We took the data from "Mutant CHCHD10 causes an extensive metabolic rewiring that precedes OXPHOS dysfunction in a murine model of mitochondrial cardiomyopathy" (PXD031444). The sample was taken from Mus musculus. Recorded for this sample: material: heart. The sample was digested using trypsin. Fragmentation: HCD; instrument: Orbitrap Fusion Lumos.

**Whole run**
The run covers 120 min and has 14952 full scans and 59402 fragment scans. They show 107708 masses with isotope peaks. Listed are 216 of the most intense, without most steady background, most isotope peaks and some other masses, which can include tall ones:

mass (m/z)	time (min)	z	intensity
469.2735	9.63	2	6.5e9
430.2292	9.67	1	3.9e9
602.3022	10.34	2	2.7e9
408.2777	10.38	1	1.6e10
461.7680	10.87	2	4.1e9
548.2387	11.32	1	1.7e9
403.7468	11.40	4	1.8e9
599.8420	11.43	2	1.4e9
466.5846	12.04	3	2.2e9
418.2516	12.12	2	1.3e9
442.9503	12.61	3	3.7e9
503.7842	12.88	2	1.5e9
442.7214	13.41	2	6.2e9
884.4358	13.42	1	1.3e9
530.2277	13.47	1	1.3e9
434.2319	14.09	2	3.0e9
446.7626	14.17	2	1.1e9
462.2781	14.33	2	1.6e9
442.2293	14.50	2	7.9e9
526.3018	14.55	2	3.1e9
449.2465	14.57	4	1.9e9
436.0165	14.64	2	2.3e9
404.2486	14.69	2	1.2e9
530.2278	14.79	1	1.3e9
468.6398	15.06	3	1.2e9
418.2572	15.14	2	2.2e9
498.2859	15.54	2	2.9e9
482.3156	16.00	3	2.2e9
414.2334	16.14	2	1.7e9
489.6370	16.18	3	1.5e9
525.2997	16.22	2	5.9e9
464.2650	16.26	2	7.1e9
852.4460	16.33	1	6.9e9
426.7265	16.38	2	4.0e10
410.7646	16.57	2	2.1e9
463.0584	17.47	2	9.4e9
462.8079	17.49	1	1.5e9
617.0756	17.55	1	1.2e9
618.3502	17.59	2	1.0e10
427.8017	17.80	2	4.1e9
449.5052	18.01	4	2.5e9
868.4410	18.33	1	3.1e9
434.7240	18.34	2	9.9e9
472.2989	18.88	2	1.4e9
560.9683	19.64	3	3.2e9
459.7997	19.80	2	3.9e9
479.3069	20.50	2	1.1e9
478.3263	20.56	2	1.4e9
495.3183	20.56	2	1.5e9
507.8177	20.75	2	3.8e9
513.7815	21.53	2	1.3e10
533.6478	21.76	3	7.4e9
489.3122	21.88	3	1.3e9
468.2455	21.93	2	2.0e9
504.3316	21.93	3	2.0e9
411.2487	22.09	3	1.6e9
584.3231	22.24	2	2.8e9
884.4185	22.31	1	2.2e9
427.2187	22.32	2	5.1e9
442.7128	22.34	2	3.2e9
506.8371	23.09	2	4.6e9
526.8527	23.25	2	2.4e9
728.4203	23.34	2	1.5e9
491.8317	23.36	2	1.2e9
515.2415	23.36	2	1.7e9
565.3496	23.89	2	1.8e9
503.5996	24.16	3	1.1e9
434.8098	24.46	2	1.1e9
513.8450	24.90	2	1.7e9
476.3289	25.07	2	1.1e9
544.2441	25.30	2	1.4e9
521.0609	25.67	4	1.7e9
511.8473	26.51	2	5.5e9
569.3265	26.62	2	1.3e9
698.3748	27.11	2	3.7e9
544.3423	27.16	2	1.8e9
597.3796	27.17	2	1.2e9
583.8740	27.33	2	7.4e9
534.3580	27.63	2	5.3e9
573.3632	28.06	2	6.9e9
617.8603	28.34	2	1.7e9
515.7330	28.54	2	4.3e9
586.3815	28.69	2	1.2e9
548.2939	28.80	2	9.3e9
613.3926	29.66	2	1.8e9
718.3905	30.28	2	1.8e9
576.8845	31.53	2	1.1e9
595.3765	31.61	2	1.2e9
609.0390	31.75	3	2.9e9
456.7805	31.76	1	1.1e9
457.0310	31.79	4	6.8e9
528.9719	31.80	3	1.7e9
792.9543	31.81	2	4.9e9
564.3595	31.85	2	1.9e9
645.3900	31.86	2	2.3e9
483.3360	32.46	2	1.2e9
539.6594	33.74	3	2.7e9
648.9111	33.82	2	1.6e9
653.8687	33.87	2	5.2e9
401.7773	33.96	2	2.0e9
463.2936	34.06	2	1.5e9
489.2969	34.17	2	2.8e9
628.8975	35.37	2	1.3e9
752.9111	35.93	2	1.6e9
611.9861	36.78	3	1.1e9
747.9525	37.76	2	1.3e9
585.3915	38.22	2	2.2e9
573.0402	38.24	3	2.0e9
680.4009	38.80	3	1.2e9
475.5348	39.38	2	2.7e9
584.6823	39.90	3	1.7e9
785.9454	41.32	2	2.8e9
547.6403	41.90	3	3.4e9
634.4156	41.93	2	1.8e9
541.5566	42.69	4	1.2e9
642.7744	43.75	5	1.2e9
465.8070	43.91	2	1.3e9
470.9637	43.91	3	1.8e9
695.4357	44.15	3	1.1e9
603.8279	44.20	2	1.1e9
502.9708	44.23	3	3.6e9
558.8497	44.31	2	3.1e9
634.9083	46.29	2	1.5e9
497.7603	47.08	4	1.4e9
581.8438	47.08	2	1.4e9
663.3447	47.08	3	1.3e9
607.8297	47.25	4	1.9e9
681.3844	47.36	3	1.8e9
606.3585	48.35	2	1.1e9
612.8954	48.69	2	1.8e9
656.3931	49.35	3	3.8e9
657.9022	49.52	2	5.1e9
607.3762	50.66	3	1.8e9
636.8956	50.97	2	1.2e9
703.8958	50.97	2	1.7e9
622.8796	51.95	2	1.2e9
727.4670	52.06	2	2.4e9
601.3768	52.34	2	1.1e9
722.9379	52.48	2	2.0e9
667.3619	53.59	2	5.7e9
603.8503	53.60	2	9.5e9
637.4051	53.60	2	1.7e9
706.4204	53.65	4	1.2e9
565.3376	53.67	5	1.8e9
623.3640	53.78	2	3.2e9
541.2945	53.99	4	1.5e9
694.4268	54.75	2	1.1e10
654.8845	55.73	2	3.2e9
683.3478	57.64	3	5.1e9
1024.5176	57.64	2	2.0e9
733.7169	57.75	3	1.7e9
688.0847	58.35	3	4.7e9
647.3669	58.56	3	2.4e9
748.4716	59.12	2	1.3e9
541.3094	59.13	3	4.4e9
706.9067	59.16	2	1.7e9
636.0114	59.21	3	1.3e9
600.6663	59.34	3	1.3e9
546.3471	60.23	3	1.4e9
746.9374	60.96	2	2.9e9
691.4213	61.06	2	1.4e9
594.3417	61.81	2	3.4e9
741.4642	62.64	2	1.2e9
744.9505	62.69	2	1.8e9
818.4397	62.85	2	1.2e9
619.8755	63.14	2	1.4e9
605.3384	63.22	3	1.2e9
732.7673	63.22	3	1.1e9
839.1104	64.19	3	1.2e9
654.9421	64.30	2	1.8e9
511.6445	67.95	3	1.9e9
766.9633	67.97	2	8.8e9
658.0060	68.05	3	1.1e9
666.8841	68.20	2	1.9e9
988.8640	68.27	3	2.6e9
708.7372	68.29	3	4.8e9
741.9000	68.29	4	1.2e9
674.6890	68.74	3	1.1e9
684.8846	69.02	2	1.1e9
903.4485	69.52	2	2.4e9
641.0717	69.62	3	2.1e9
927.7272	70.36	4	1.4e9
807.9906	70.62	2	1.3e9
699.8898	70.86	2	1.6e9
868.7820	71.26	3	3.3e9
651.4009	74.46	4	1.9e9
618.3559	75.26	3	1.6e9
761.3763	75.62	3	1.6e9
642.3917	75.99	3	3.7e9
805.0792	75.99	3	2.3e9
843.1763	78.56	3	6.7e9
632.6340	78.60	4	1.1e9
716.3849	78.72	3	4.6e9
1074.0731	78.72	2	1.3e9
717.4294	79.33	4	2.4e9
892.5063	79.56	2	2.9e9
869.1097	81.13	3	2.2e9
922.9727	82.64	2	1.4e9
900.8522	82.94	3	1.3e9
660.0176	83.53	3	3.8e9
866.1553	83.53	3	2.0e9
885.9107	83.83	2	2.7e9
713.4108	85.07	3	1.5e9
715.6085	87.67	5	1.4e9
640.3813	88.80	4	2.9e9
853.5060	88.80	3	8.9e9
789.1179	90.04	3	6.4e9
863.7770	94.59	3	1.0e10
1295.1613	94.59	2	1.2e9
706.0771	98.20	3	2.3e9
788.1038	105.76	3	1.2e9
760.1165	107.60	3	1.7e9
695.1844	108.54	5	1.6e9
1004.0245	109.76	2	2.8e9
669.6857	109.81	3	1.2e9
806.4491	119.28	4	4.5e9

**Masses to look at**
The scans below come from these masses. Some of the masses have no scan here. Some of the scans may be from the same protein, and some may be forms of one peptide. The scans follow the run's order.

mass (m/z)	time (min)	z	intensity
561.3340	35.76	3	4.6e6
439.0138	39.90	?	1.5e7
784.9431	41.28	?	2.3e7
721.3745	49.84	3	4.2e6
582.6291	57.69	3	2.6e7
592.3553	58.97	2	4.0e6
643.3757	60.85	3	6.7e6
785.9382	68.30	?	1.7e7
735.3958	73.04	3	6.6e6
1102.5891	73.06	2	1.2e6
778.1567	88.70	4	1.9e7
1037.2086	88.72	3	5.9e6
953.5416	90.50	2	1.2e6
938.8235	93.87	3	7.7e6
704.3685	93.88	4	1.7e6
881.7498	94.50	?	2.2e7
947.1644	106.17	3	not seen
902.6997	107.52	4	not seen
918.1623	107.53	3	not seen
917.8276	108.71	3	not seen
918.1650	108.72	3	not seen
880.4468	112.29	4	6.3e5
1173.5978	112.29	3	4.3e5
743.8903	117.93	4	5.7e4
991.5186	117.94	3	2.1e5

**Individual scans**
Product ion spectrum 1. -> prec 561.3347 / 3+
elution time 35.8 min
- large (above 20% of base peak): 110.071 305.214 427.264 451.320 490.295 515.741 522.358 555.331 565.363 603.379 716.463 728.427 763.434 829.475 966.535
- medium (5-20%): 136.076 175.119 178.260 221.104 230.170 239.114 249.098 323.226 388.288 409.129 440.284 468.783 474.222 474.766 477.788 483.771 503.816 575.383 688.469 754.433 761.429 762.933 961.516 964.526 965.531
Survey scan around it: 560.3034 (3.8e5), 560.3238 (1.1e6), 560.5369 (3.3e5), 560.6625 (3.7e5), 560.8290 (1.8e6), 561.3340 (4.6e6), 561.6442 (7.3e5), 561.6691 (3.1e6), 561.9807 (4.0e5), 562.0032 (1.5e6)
Identified fragments: 110.071 = imm. H, 136.076 = imm. Y, 221.104 = int. HT-H2O, 239.114 = int. HT, 305.214 = cleaved tag, 427.264 = b5++, 451.320 = y1, 468.783 = b6-H2O++, 474.766 = y5-H2O++, 477.788 = b6++, 483.771 = y5++, 490.295 = b2, 555.331 = p-H2O+++, 565.363 = y2, 575.383 = a3, 603.379 = b3, 688.469 = a4, 716.463 = b4, 728.427 = y3, 829.475 = y4, 966.535 = y5
Match: [TMTpro]-GQLIHTYNK[TMTpro] (high)
Protein: 7-methylguanosine phosphate-specific 5'-nucleotidase (Nt5c3b, Q3UFY7)

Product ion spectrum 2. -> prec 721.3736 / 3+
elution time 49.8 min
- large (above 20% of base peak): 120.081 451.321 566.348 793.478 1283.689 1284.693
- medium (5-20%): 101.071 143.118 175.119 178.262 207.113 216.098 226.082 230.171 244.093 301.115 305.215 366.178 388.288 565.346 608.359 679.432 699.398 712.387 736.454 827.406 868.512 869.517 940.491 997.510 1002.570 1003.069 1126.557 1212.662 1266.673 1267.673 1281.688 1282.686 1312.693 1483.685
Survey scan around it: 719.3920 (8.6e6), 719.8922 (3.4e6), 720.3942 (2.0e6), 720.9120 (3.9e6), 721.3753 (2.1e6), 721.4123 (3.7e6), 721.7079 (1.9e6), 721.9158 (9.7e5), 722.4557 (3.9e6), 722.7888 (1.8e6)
Identified fragments: 101.071 = imm. Q, 120.081 = imm. F, 207.113 = a2, 216.098 = int. SQ, 226.082 = int. EN-H2O, 244.093 = int. EN, 301.115 = int. GEN, 305.215 = cleaved tag, 366.178 = int. LHD, 451.321 = y1, 566.348 = y2, 679.432 = y3, 736.454 = y4, 793.478 = y5, 827.406 = b7, 940.491 = b8, 997.510 = b9, 1126.557 = b10, 1483.685 = b14
Match: FSQVLHDIGENEGGIDK[TMTpro] (high)
Protein: 1,4-alpha-glucan-branching enzyme (Gbe1, Q9D6Y9)

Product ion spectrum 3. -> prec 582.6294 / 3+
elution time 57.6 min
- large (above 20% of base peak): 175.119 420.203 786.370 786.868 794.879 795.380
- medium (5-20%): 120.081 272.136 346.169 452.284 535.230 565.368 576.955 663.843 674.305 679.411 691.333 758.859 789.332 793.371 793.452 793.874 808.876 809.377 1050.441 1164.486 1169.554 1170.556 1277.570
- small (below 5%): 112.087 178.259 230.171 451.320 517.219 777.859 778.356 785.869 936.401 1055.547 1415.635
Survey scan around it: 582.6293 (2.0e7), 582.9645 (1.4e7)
Identified fragments: 112.087 = imm. R-NH3, 120.081 = imm. F, 175.119 = y1, 272.136 = y2-NH3, 346.169 = y5++, 420.203 = y3, 452.284 = b1, 517.219 = y4-H2O, 535.230 = y4, 565.368 = b2, 576.955 = p-NH3+++, 663.843 = b8++, 674.305 = y5-NH3, 679.411 = b3, 691.333 = y5, 789.332 = y6-NH3, 793.452 = b4, 936.401 = y7-NH3, 1050.441 = y8-NH3, 1055.547 = b6, 1164.486 = y9-NH3, 1277.570 = y10-NH3
Match: [TMTpro]-FLNNFDRDMNR (high)
Protein: 1,4-alpha-glucan-branching enzyme (Gbe1, Q9D6Y9)

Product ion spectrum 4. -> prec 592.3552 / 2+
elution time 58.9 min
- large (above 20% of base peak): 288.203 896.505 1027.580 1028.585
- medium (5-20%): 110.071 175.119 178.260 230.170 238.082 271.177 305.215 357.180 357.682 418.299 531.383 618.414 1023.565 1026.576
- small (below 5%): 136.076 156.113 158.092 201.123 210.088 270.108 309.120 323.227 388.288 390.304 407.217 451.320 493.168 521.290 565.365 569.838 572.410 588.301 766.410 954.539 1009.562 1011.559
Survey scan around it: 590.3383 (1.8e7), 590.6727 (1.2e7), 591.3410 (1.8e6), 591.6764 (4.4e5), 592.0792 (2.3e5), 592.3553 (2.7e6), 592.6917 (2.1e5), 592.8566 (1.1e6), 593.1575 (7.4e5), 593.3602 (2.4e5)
Identified fragments: 136.076 = imm. Y, 158.092 = y1-NH3, 175.119 = y1, 201.123 = int. IS, 271.177 = y2-NH3, 288.203 = y2, 305.215 = cleaved tag, 390.304 = a1, 418.299 = b1, 531.383 = b2, 618.414 = b3, 766.410 = y6, 896.505 = b5
Match: [TMTpro]-LISYDLR (high)
Protein: Hormone-sensitive lipase (Lipe, P54310)

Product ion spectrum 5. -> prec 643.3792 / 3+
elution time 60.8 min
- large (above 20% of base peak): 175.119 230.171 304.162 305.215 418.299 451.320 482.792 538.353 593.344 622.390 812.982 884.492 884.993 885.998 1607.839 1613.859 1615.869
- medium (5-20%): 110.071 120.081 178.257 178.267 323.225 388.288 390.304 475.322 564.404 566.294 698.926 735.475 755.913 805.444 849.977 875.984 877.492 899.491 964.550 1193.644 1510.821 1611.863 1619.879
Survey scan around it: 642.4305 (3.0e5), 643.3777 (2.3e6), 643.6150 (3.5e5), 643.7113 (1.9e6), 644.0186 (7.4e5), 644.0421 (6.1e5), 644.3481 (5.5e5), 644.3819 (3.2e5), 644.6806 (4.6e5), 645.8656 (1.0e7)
Identified fragments: 120.081 = imm. F, 175.119 = y1, 304.162 = y2, 305.215 = cleaved tag, 390.304 = a1, 418.299 = b1, 475.322 = b2, 482.792 = y5++, 622.390 = b3, 698.926 = b7++, 735.475 = b4, 755.913 = y10++, 812.982 = b9++, 964.550 = b6, 1193.644 = y7, 1510.821 = y10
Match: [TMTpro]-IGFLNDK[TMTpro]VEER (fairly high)
Protein: 7-methylguanosine phosphate-specific 5'-nucleotidase (Nt5c3b, Q3UFY7)

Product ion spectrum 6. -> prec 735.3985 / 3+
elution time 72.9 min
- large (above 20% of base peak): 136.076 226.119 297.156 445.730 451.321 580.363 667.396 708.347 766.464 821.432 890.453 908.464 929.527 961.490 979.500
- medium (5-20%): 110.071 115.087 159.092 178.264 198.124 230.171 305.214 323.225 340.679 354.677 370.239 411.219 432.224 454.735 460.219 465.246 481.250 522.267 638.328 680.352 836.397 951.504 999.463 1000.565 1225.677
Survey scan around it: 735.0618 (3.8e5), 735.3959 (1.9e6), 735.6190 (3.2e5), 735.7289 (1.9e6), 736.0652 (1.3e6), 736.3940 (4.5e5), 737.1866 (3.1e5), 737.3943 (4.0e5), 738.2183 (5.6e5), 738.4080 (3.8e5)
Identified fragments: 136.076 = imm. Y, 159.092 = imm. W, 198.124 = int. PQ-CO, 226.119 = int. PQ, 297.156 = int. APQ, 305.214 = cleaved tag, 451.321 = y1, 460.219 = int. PQAY, 465.246 = b1, 522.267 = b2, 580.363 = y2, 667.396 = y3, 680.352 = a3, 708.347 = b3, 766.464 = y4, 821.432 = b4, 890.453 = b5-H2O, 908.464 = b5, 929.527 = y5, 951.504 = a6, 961.490 = b6-H2O, 979.500 = b6, 1000.565 = y6, 1225.677 = y8
Match: [TMTpro]-C[Carbamidomethyl]GWLSAPQAYVSEK[TMTpro] (high)
Protein: 1,4-alpha-glucan-branching enzyme (Gbe1, Q9D6Y9)

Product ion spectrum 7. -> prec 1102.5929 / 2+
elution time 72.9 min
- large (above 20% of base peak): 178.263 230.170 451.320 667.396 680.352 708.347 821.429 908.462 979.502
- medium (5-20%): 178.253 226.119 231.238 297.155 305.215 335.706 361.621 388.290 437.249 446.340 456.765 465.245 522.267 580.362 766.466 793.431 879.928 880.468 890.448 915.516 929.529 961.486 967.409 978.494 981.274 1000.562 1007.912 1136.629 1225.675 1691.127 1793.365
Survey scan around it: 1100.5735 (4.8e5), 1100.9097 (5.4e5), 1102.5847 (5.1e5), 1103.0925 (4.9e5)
Same neutral mass as scan 6, at another charge and at about the same time. The peaks in common include that scan's b6, y1, y2, y3, y4, y5, y6 and y8.
Identified fragments: 226.119 = int. PQ, 297.155 = int. APQ, 305.215 = cleaved tag, 437.249 = a1, 451.320 = y1, 465.245 = b1, 522.267 = b2, 580.362 = y2, 667.396 = y3, 680.352 = a3, 708.347 = b3, 766.466 = y4, 793.431 = a4, 821.429 = b4, 880.468 = a5, 890.448 = b5-H2O, 908.462 = b5, 929.529 = y5, 961.486 = b6-H2O, 979.502 = b6, 1000.562 = y6, 1225.675 = y8
Match: [TMTpro]-C[Carbamidomethyl]GWLSAPQAYVSEK[TMTpro] (high)
Protein: 1,4-alpha-glucan-branching enzyme (Gbe1, Q9D6Y9)

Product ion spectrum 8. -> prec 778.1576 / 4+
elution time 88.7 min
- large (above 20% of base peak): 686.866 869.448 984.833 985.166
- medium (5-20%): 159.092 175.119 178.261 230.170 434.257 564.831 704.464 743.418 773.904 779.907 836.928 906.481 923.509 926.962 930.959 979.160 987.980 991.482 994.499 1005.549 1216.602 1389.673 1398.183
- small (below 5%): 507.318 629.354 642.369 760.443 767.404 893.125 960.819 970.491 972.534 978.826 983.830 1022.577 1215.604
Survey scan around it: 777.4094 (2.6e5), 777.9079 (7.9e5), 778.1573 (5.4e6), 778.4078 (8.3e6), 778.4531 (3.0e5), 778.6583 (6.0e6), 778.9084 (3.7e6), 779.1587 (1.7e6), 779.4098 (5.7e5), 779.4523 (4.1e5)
Identified fragments: 159.092 = imm. W, 175.119 = y1, 434.257 = b1, 507.318 = b3++, 564.831 = b4++, 629.354 = b5++, 642.369 = y5-NH3, 686.866 = b6++, 743.418 = y6-NH3, 760.443 = y6, 767.404 = y13-H2O++, 773.904 = p-NH3++++, 779.907 = b7++, 836.928 = b8++, 869.448 = y14++, 906.481 = y7-NH3, 923.509 = y7, 926.962 = y15++, 930.959 = b10++, 987.980 = b11++, 991.482 = y16++, 1005.549 = y8-NH3, 1022.577 = y8
Match: [TMTpro]-EFK[TMTpro]DEDWNMGNIVYTLTNRR (high)
Protein: 1,4-alpha-glucan-branching enzyme (Gbe1, Q9D6Y9)

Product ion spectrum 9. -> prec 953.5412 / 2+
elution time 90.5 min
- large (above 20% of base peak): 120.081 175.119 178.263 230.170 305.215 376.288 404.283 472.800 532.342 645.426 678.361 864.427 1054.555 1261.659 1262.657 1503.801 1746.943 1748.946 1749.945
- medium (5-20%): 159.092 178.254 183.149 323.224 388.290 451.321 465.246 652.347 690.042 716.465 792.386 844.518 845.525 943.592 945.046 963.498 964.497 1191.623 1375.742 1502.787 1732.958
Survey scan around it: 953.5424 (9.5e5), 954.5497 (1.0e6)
Identified fragments: 175.119 = y1, 305.215 = cleaved tag, 376.288 = a1, 404.283 = b1, 532.342 = b2, 645.426 = b3, 678.361 = y6, 716.465 = b4, 844.518 = b5, 864.427 = y8, 943.592 = b6, 963.498 = y9, 964.497 = y9 isotope, 1261.659 = y12, 1502.787 = y14
Match: [TMTpro]-VQIAQVVGESTAMLR (high)
Protein: 7-methylguanosine phosphate-specific 5'-nucleotidase (Nt5c3b, Q3UFY7)

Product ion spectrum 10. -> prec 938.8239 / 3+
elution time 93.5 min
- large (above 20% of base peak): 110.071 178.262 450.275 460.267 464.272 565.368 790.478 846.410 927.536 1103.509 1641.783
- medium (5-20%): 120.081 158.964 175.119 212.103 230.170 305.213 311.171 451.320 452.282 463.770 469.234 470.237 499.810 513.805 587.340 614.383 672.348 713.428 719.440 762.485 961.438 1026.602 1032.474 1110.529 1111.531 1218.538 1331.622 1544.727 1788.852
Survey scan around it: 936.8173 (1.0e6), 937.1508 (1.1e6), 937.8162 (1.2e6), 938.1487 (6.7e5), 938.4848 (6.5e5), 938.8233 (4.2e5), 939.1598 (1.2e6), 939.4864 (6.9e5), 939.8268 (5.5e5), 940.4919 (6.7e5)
Identified fragments: 110.071 = imm. H, 120.081 = imm. F, 175.119 = y1, 212.103 = int. PGG, 305.213 = cleaved tag, 311.171 = int. PGGV, 452.282 = b1, 460.267 = y3, 464.272 = b6++, 513.805 = b7++, 565.368 = b2, 587.340 = b8++, 672.348 = y5, 719.440 = b4, 762.485 = a5, 790.478 = b5, 846.410 = y7, 927.536 = b6, 961.438 = y8, 1026.602 = b7, 1032.474 = y9, 1103.509 = y10, 1218.538 = y11, 1331.622 = y12, 1544.727 = y15, 1641.783 = y16, 1788.852 = y17
Match: [TMTpro]-FLPGAHVFPGGVLDAADSSPDWVR (high)
Protein: Acyl-coenzyme A diphosphatase NUDT19 (Nudt19, P11930)

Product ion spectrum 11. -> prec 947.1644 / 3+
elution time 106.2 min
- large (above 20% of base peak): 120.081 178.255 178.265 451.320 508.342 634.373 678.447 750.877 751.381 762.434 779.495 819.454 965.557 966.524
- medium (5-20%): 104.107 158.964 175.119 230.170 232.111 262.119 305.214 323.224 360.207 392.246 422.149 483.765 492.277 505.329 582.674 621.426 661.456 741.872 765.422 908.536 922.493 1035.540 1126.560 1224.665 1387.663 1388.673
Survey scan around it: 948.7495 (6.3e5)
Identified fragments: 120.081 = imm. F, 262.119 = int. FN, 305.214 = cleaved tag, 392.246 = b1, 422.149 = int. C[Carbamidomethyl]FN, 451.320 = y1, 505.329 = b2, 508.342 = y2, 621.426 = y3, 634.373 = b3, 678.447 = y4, 762.434 = b4, 779.495 = y5, 819.454 = b5, 908.536 = y6, 965.557 = y7, 966.524 = b6, 1126.560 = b7, 1224.665 = y9, 1387.663 = b9, 1388.673 = b9 isotope
Match: [TMTpro]-SIEQGFC[Carbamidomethyl]FNILC[Carbamidomethyl]VGETGIGK[TMTpro] with an M+2 precursor (fairly high)
Protein: Septin-10 (Septin10, Q8C650)

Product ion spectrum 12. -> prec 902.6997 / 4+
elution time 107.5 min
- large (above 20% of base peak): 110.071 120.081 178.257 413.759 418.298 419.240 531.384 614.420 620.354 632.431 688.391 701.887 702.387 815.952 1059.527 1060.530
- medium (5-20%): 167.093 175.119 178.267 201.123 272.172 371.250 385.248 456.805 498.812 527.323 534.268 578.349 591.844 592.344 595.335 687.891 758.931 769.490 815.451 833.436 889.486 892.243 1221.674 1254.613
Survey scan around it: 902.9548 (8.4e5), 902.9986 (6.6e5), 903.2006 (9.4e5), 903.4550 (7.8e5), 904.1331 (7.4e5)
Identified fragments: 110.071 = imm. H, 120.081 = imm. F, 175.119 = y1, 272.172 = y2, 385.248 = b4++, 413.759 = b5++, 418.298 = b1, 419.240 = y3, 498.812 = b7++, 527.323 = b8++, 531.384 = b2, 534.268 = y4, 591.844 = b9++, 592.344 = b9++ isotope, 614.420 = b3-H2O, 620.354 = b10++, 632.431 = b3, 701.887 = b11++, 702.387 = b11++ isotope, 769.490 = b4, 815.451 = b13++, 833.436 = y6, 1059.527 = y8, 1060.530 = y8 isotope
Match: [TMTpro]-LITHGLGGEGYLNFMGNEFGHPEWLDFPR (high)
Protein: 1,4-alpha-glucan-branching enzyme (Gbe1, Q9D6Y9)

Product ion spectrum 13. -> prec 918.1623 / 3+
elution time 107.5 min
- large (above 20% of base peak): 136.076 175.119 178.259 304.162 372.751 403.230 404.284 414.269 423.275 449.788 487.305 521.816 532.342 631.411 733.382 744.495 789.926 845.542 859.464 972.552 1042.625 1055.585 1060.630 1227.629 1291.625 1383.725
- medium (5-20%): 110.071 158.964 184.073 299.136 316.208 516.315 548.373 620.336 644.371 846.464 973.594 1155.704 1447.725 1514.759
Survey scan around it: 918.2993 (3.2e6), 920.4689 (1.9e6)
Identified fragments: 175.119 = y1, 304.162 = y2, 403.230 = y3, 404.284 = b1, 516.315 = y4, 532.342 = b2, 631.411 = b3, 644.371 = y5, 744.495 = b4, 845.542 = b5, 859.464 = y7, 972.552 = y8, 973.594 = b7, 1042.625 = b8-H2O, 1055.585 = y9-CH4SO, 1060.630 = b8, 1155.704 = b9-H2O, 1227.629 = y11-CH4SO, 1291.625 = y11, 1383.725 = y13-CH4SO, 1447.725 = y13, 1514.759 = y14-CH4SO
Match: [TMTpro]-VQVLTAGSLMGVGDM[Oxidation]ISQQLVER with an M+1 precursor (high)
Protein: Mitochondrial inner membrane protein Mpv17 (Mpv17, P19258)

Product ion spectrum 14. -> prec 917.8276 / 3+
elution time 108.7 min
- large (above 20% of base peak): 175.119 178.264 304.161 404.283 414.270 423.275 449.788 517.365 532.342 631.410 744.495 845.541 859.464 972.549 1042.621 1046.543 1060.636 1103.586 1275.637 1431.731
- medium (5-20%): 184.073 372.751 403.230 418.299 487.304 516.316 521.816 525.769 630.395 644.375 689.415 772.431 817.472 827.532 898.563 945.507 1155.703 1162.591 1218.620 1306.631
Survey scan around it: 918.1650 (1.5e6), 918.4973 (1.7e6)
Identified fragments: 175.119 = y1, 304.161 = y2, 403.230 = y3, 404.283 = b1, 516.316 = y4, 532.342 = b2, 631.410 = b3, 644.375 = y5, 744.495 = b4, 772.431 = y6, 827.532 = b5-H2O, 845.541 = b5, 859.464 = y7, 898.563 = b6-H2O, 972.549 = y8, 1042.621 = b8-H2O, 1060.636 = b8, 1103.586 = y9, 1155.703 = b9-H2O, 1218.620 = y10, 1275.637 = y11, 1431.731 = y13
Match: [TMTpro]-VQVLTAGSLM[Oxidation]GVGDMISQQLVER (high)
Protein: Mitochondrial inner membrane protein Mpv17 (Mpv17, P19258)

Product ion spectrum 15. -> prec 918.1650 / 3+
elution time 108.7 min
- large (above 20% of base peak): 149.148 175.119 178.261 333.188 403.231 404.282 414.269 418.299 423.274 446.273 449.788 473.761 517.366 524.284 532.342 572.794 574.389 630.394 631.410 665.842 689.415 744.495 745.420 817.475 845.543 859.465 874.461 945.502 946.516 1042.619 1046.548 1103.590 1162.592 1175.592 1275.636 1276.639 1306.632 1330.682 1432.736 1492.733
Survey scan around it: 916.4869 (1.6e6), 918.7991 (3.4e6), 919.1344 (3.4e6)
Identified fragments: 175.119 = y1, 403.231 = y3, 404.282 = b1, 532.342 = b2, 631.410 = b3, 744.495 = b4, 845.543 = b5, 859.465 = y7, 1042.619 = b8-H2O, 1103.590 = y9, 1275.636 = y11, 1276.639 = y11 isotope
Match: [TMTpro]-VQVLTAGSLM[Oxidation]GVGDMISQQLVER with an M+1 precursor (fairly high)
Protein: Mitochondrial inner membrane protein Mpv17 (Mpv17, P19258)

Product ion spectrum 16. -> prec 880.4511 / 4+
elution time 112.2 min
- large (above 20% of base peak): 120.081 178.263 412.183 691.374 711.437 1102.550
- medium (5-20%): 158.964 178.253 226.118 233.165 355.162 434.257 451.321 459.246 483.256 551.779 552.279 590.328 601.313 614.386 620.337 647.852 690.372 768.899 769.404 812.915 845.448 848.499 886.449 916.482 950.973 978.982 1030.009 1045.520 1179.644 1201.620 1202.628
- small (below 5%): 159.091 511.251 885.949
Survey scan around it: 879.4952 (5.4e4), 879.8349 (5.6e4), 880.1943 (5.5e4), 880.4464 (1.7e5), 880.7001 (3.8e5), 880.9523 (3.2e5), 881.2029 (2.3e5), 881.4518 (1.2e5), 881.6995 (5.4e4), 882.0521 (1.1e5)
Identified fragments: 120.081 = imm. F, 159.091 = imm. W, 226.118 = int. APG, 355.162 = int. PGAE, 412.183 = int. PGAEG, 434.257 = b1, 451.321 = y1, 511.251 = int. PGAEGV, 590.328 = y7++, 614.386 = y2, 620.337 = b2, 691.374 = b3, 711.437 = y3, 768.899 = y10++, 769.404 = y10++ isotope, 845.448 = b5, 848.499 = y4, 885.949 = y12++, 916.482 = b6, 978.982 = y14++, 1045.520 = b7, 1102.550 = b8, 1179.644 = y7, 1201.620 = b9, 1202.628 = b9 isotope
Match: [TMTpro]-EWAPGAEGVFLTGEFSGWNPFSHPYK[TMTpro] (high)
Protein: 1,4-alpha-glucan-branching enzyme (Gbe1, Q9D6Y9)

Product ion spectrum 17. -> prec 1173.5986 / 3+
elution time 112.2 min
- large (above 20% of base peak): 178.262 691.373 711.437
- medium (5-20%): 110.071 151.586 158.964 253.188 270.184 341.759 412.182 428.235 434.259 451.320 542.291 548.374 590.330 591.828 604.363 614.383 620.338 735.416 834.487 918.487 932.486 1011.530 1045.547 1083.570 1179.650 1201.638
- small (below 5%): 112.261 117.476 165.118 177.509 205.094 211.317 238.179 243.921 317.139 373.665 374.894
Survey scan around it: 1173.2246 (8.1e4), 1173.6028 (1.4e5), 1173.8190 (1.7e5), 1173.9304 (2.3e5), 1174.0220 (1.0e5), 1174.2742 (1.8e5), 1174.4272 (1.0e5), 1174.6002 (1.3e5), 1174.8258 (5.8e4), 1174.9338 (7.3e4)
Same neutral mass as scan 16, in a different charge state and at about the same time. The peaks in common include scan 16's b1, b2, b3, y1, y2, y3, y7 and y7++.
Identified fragments: 110.071 = imm. H, 412.182 = int. PGAEG, 434.259 = b1, 451.320 = y1, 590.330 = y7++, 614.383 = y2, 620.338 = b2, 691.373 = b3, 711.437 = y3, 1179.650 = y7
Match: [TMTpro]-EWAPGAEGVFLTGEFSGWNPFSHPYK[TMTpro] (fairly high)
Protein: 1,4-alpha-glucan-branching enzyme (Gbe1, Q9D6Y9)

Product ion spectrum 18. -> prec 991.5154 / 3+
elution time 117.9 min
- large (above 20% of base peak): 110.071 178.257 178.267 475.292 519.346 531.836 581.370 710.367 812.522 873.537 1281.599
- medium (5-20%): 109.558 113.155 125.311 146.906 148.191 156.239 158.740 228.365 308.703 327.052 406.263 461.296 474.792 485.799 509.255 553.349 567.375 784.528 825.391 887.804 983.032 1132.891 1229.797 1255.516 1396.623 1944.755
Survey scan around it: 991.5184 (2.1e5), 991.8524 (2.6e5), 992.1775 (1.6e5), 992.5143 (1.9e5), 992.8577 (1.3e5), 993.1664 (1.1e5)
Identified fragments: 110.071 = imm. H, 406.263 = b1, 475.292 = b6++, 519.346 = b2, 531.836 = b7++, 581.370 = b8++, 710.367 = y6, 784.528 = a5, 812.522 = b5, 825.391 = y7, 1281.599 = y11, 1396.623 = y12
Match: [TMTpro]-TLPPVHLVAC[Carbamidomethyl]ALDPMLDDSVMFAR (fairly high)
Protein: Hormone-sensitive lipase (Lipe, P54310)

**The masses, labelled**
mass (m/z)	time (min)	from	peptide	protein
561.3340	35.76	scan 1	[TMTpro]-GQLIHTYNK[TMTpro]	Nt5c3b
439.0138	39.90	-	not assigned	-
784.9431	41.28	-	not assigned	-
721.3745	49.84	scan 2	FSQVLHDIGENEGGIDK[TMTpro]	Gbe1
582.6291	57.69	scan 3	[TMTpro]-FLNNFDRDMNR	Gbe1
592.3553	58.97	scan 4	[TMTpro]-LISYDLR	Lipe
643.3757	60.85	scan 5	[TMTpro]-IGFLNDK[TMTpro]VEER	Nt5c3b
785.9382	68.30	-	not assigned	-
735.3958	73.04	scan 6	[TMTpro]-C[Carbamidomethyl]GWLSAPQAYVSEK[TMTpro]	Gbe1
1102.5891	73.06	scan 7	[TMTpro]-C[Carbamidomethyl]GWLSAPQAYVSEK[TMTpro]	Gbe1
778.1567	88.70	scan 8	[TMTpro]-EFK[TMTpro]DEDWNMGNIVYTLTNRR	Gbe1
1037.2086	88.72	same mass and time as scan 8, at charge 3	[TMTpro]-EFK[TMTpro]DEDWNMGNIVYTLTNRR	Gbe1
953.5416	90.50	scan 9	[TMTpro]-VQIAQVVGESTAMLR	Nt5c3b
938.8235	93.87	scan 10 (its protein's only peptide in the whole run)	[TMTpro]-FLPGAHVFPGGVLDAADSSPDWVR	Nudt19 (rests on one peptide)
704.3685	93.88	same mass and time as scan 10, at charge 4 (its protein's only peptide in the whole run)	[TMTpro]-FLPGAHVFPGGVLDAADSSPDWVR	Nudt19 (rests on one peptide)
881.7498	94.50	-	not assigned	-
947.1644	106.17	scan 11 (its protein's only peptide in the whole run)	[TMTpro]-SIEQGFC[Carbamidomethyl]FNILC[Carbamidomethyl]VGETGIGK[TMTpro] with an M+2 precursor	Septin10 (rests on one peptide)
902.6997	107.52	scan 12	[TMTpro]-LITHGLGGEGYLNFMGNEFGHPEWLDFPR	Gbe1
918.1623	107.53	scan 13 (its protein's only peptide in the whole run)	[TMTpro]-VQVLTAGSLMGVGDM[Oxidation]ISQQLVER with an M+1 precursor	Mpv17 (rests on one peptide)
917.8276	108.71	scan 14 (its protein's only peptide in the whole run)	[TMTpro]-VQVLTAGSLM[Oxidation]GVGDMISQQLVER	Mpv17 (rests on one peptide)
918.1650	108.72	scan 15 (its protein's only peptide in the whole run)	[TMTpro]-VQVLTAGSLM[Oxidation]GVGDMISQQLVER with an M+1 precursor	Mpv17 (rests on one peptide)
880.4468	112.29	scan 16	[TMTpro]-EWAPGAEGVFLTGEFSGWNPFSHPYK[TMTpro]	Gbe1
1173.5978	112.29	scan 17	[TMTpro]-EWAPGAEGVFLTGEFSGWNPFSHPYK[TMTpro]	Gbe1
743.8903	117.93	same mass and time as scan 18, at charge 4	[TMTpro]-TLPPVHLVAC[Carbamidomethyl]ALDPMLDDSVMFAR	Lipe
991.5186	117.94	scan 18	[TMTpro]-TLPPVHLVAC[Carbamidomethyl]ALDPMLDDSVMFAR	Lipe

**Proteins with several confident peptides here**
- Scans 1, 5 and 9: 3 peptides of 7-methylguanosine phosphate-specific 5'-nucleotidase (Nt5c3b, Q3UFY7). These scans cover residues 121-135, 197-205 and 250-260 of its 300 residues.
- Scans 2, 3, 6, 7, 8, 12, 16 and 17: 6 peptides of 1,4-alpha-glucan-branching enzyme (Gbe1, Q9D6Y9). These scans cover residues 52-68, 90-115, 449-468, 525-553, 579-589 and 594-607 of its 702 residues.
- Scans 4 and 18: 2 peptides of Hormone-sensitive lipase (Lipe, P54310). These scans cover residues 304-310 and 682-705 of its 759 residues.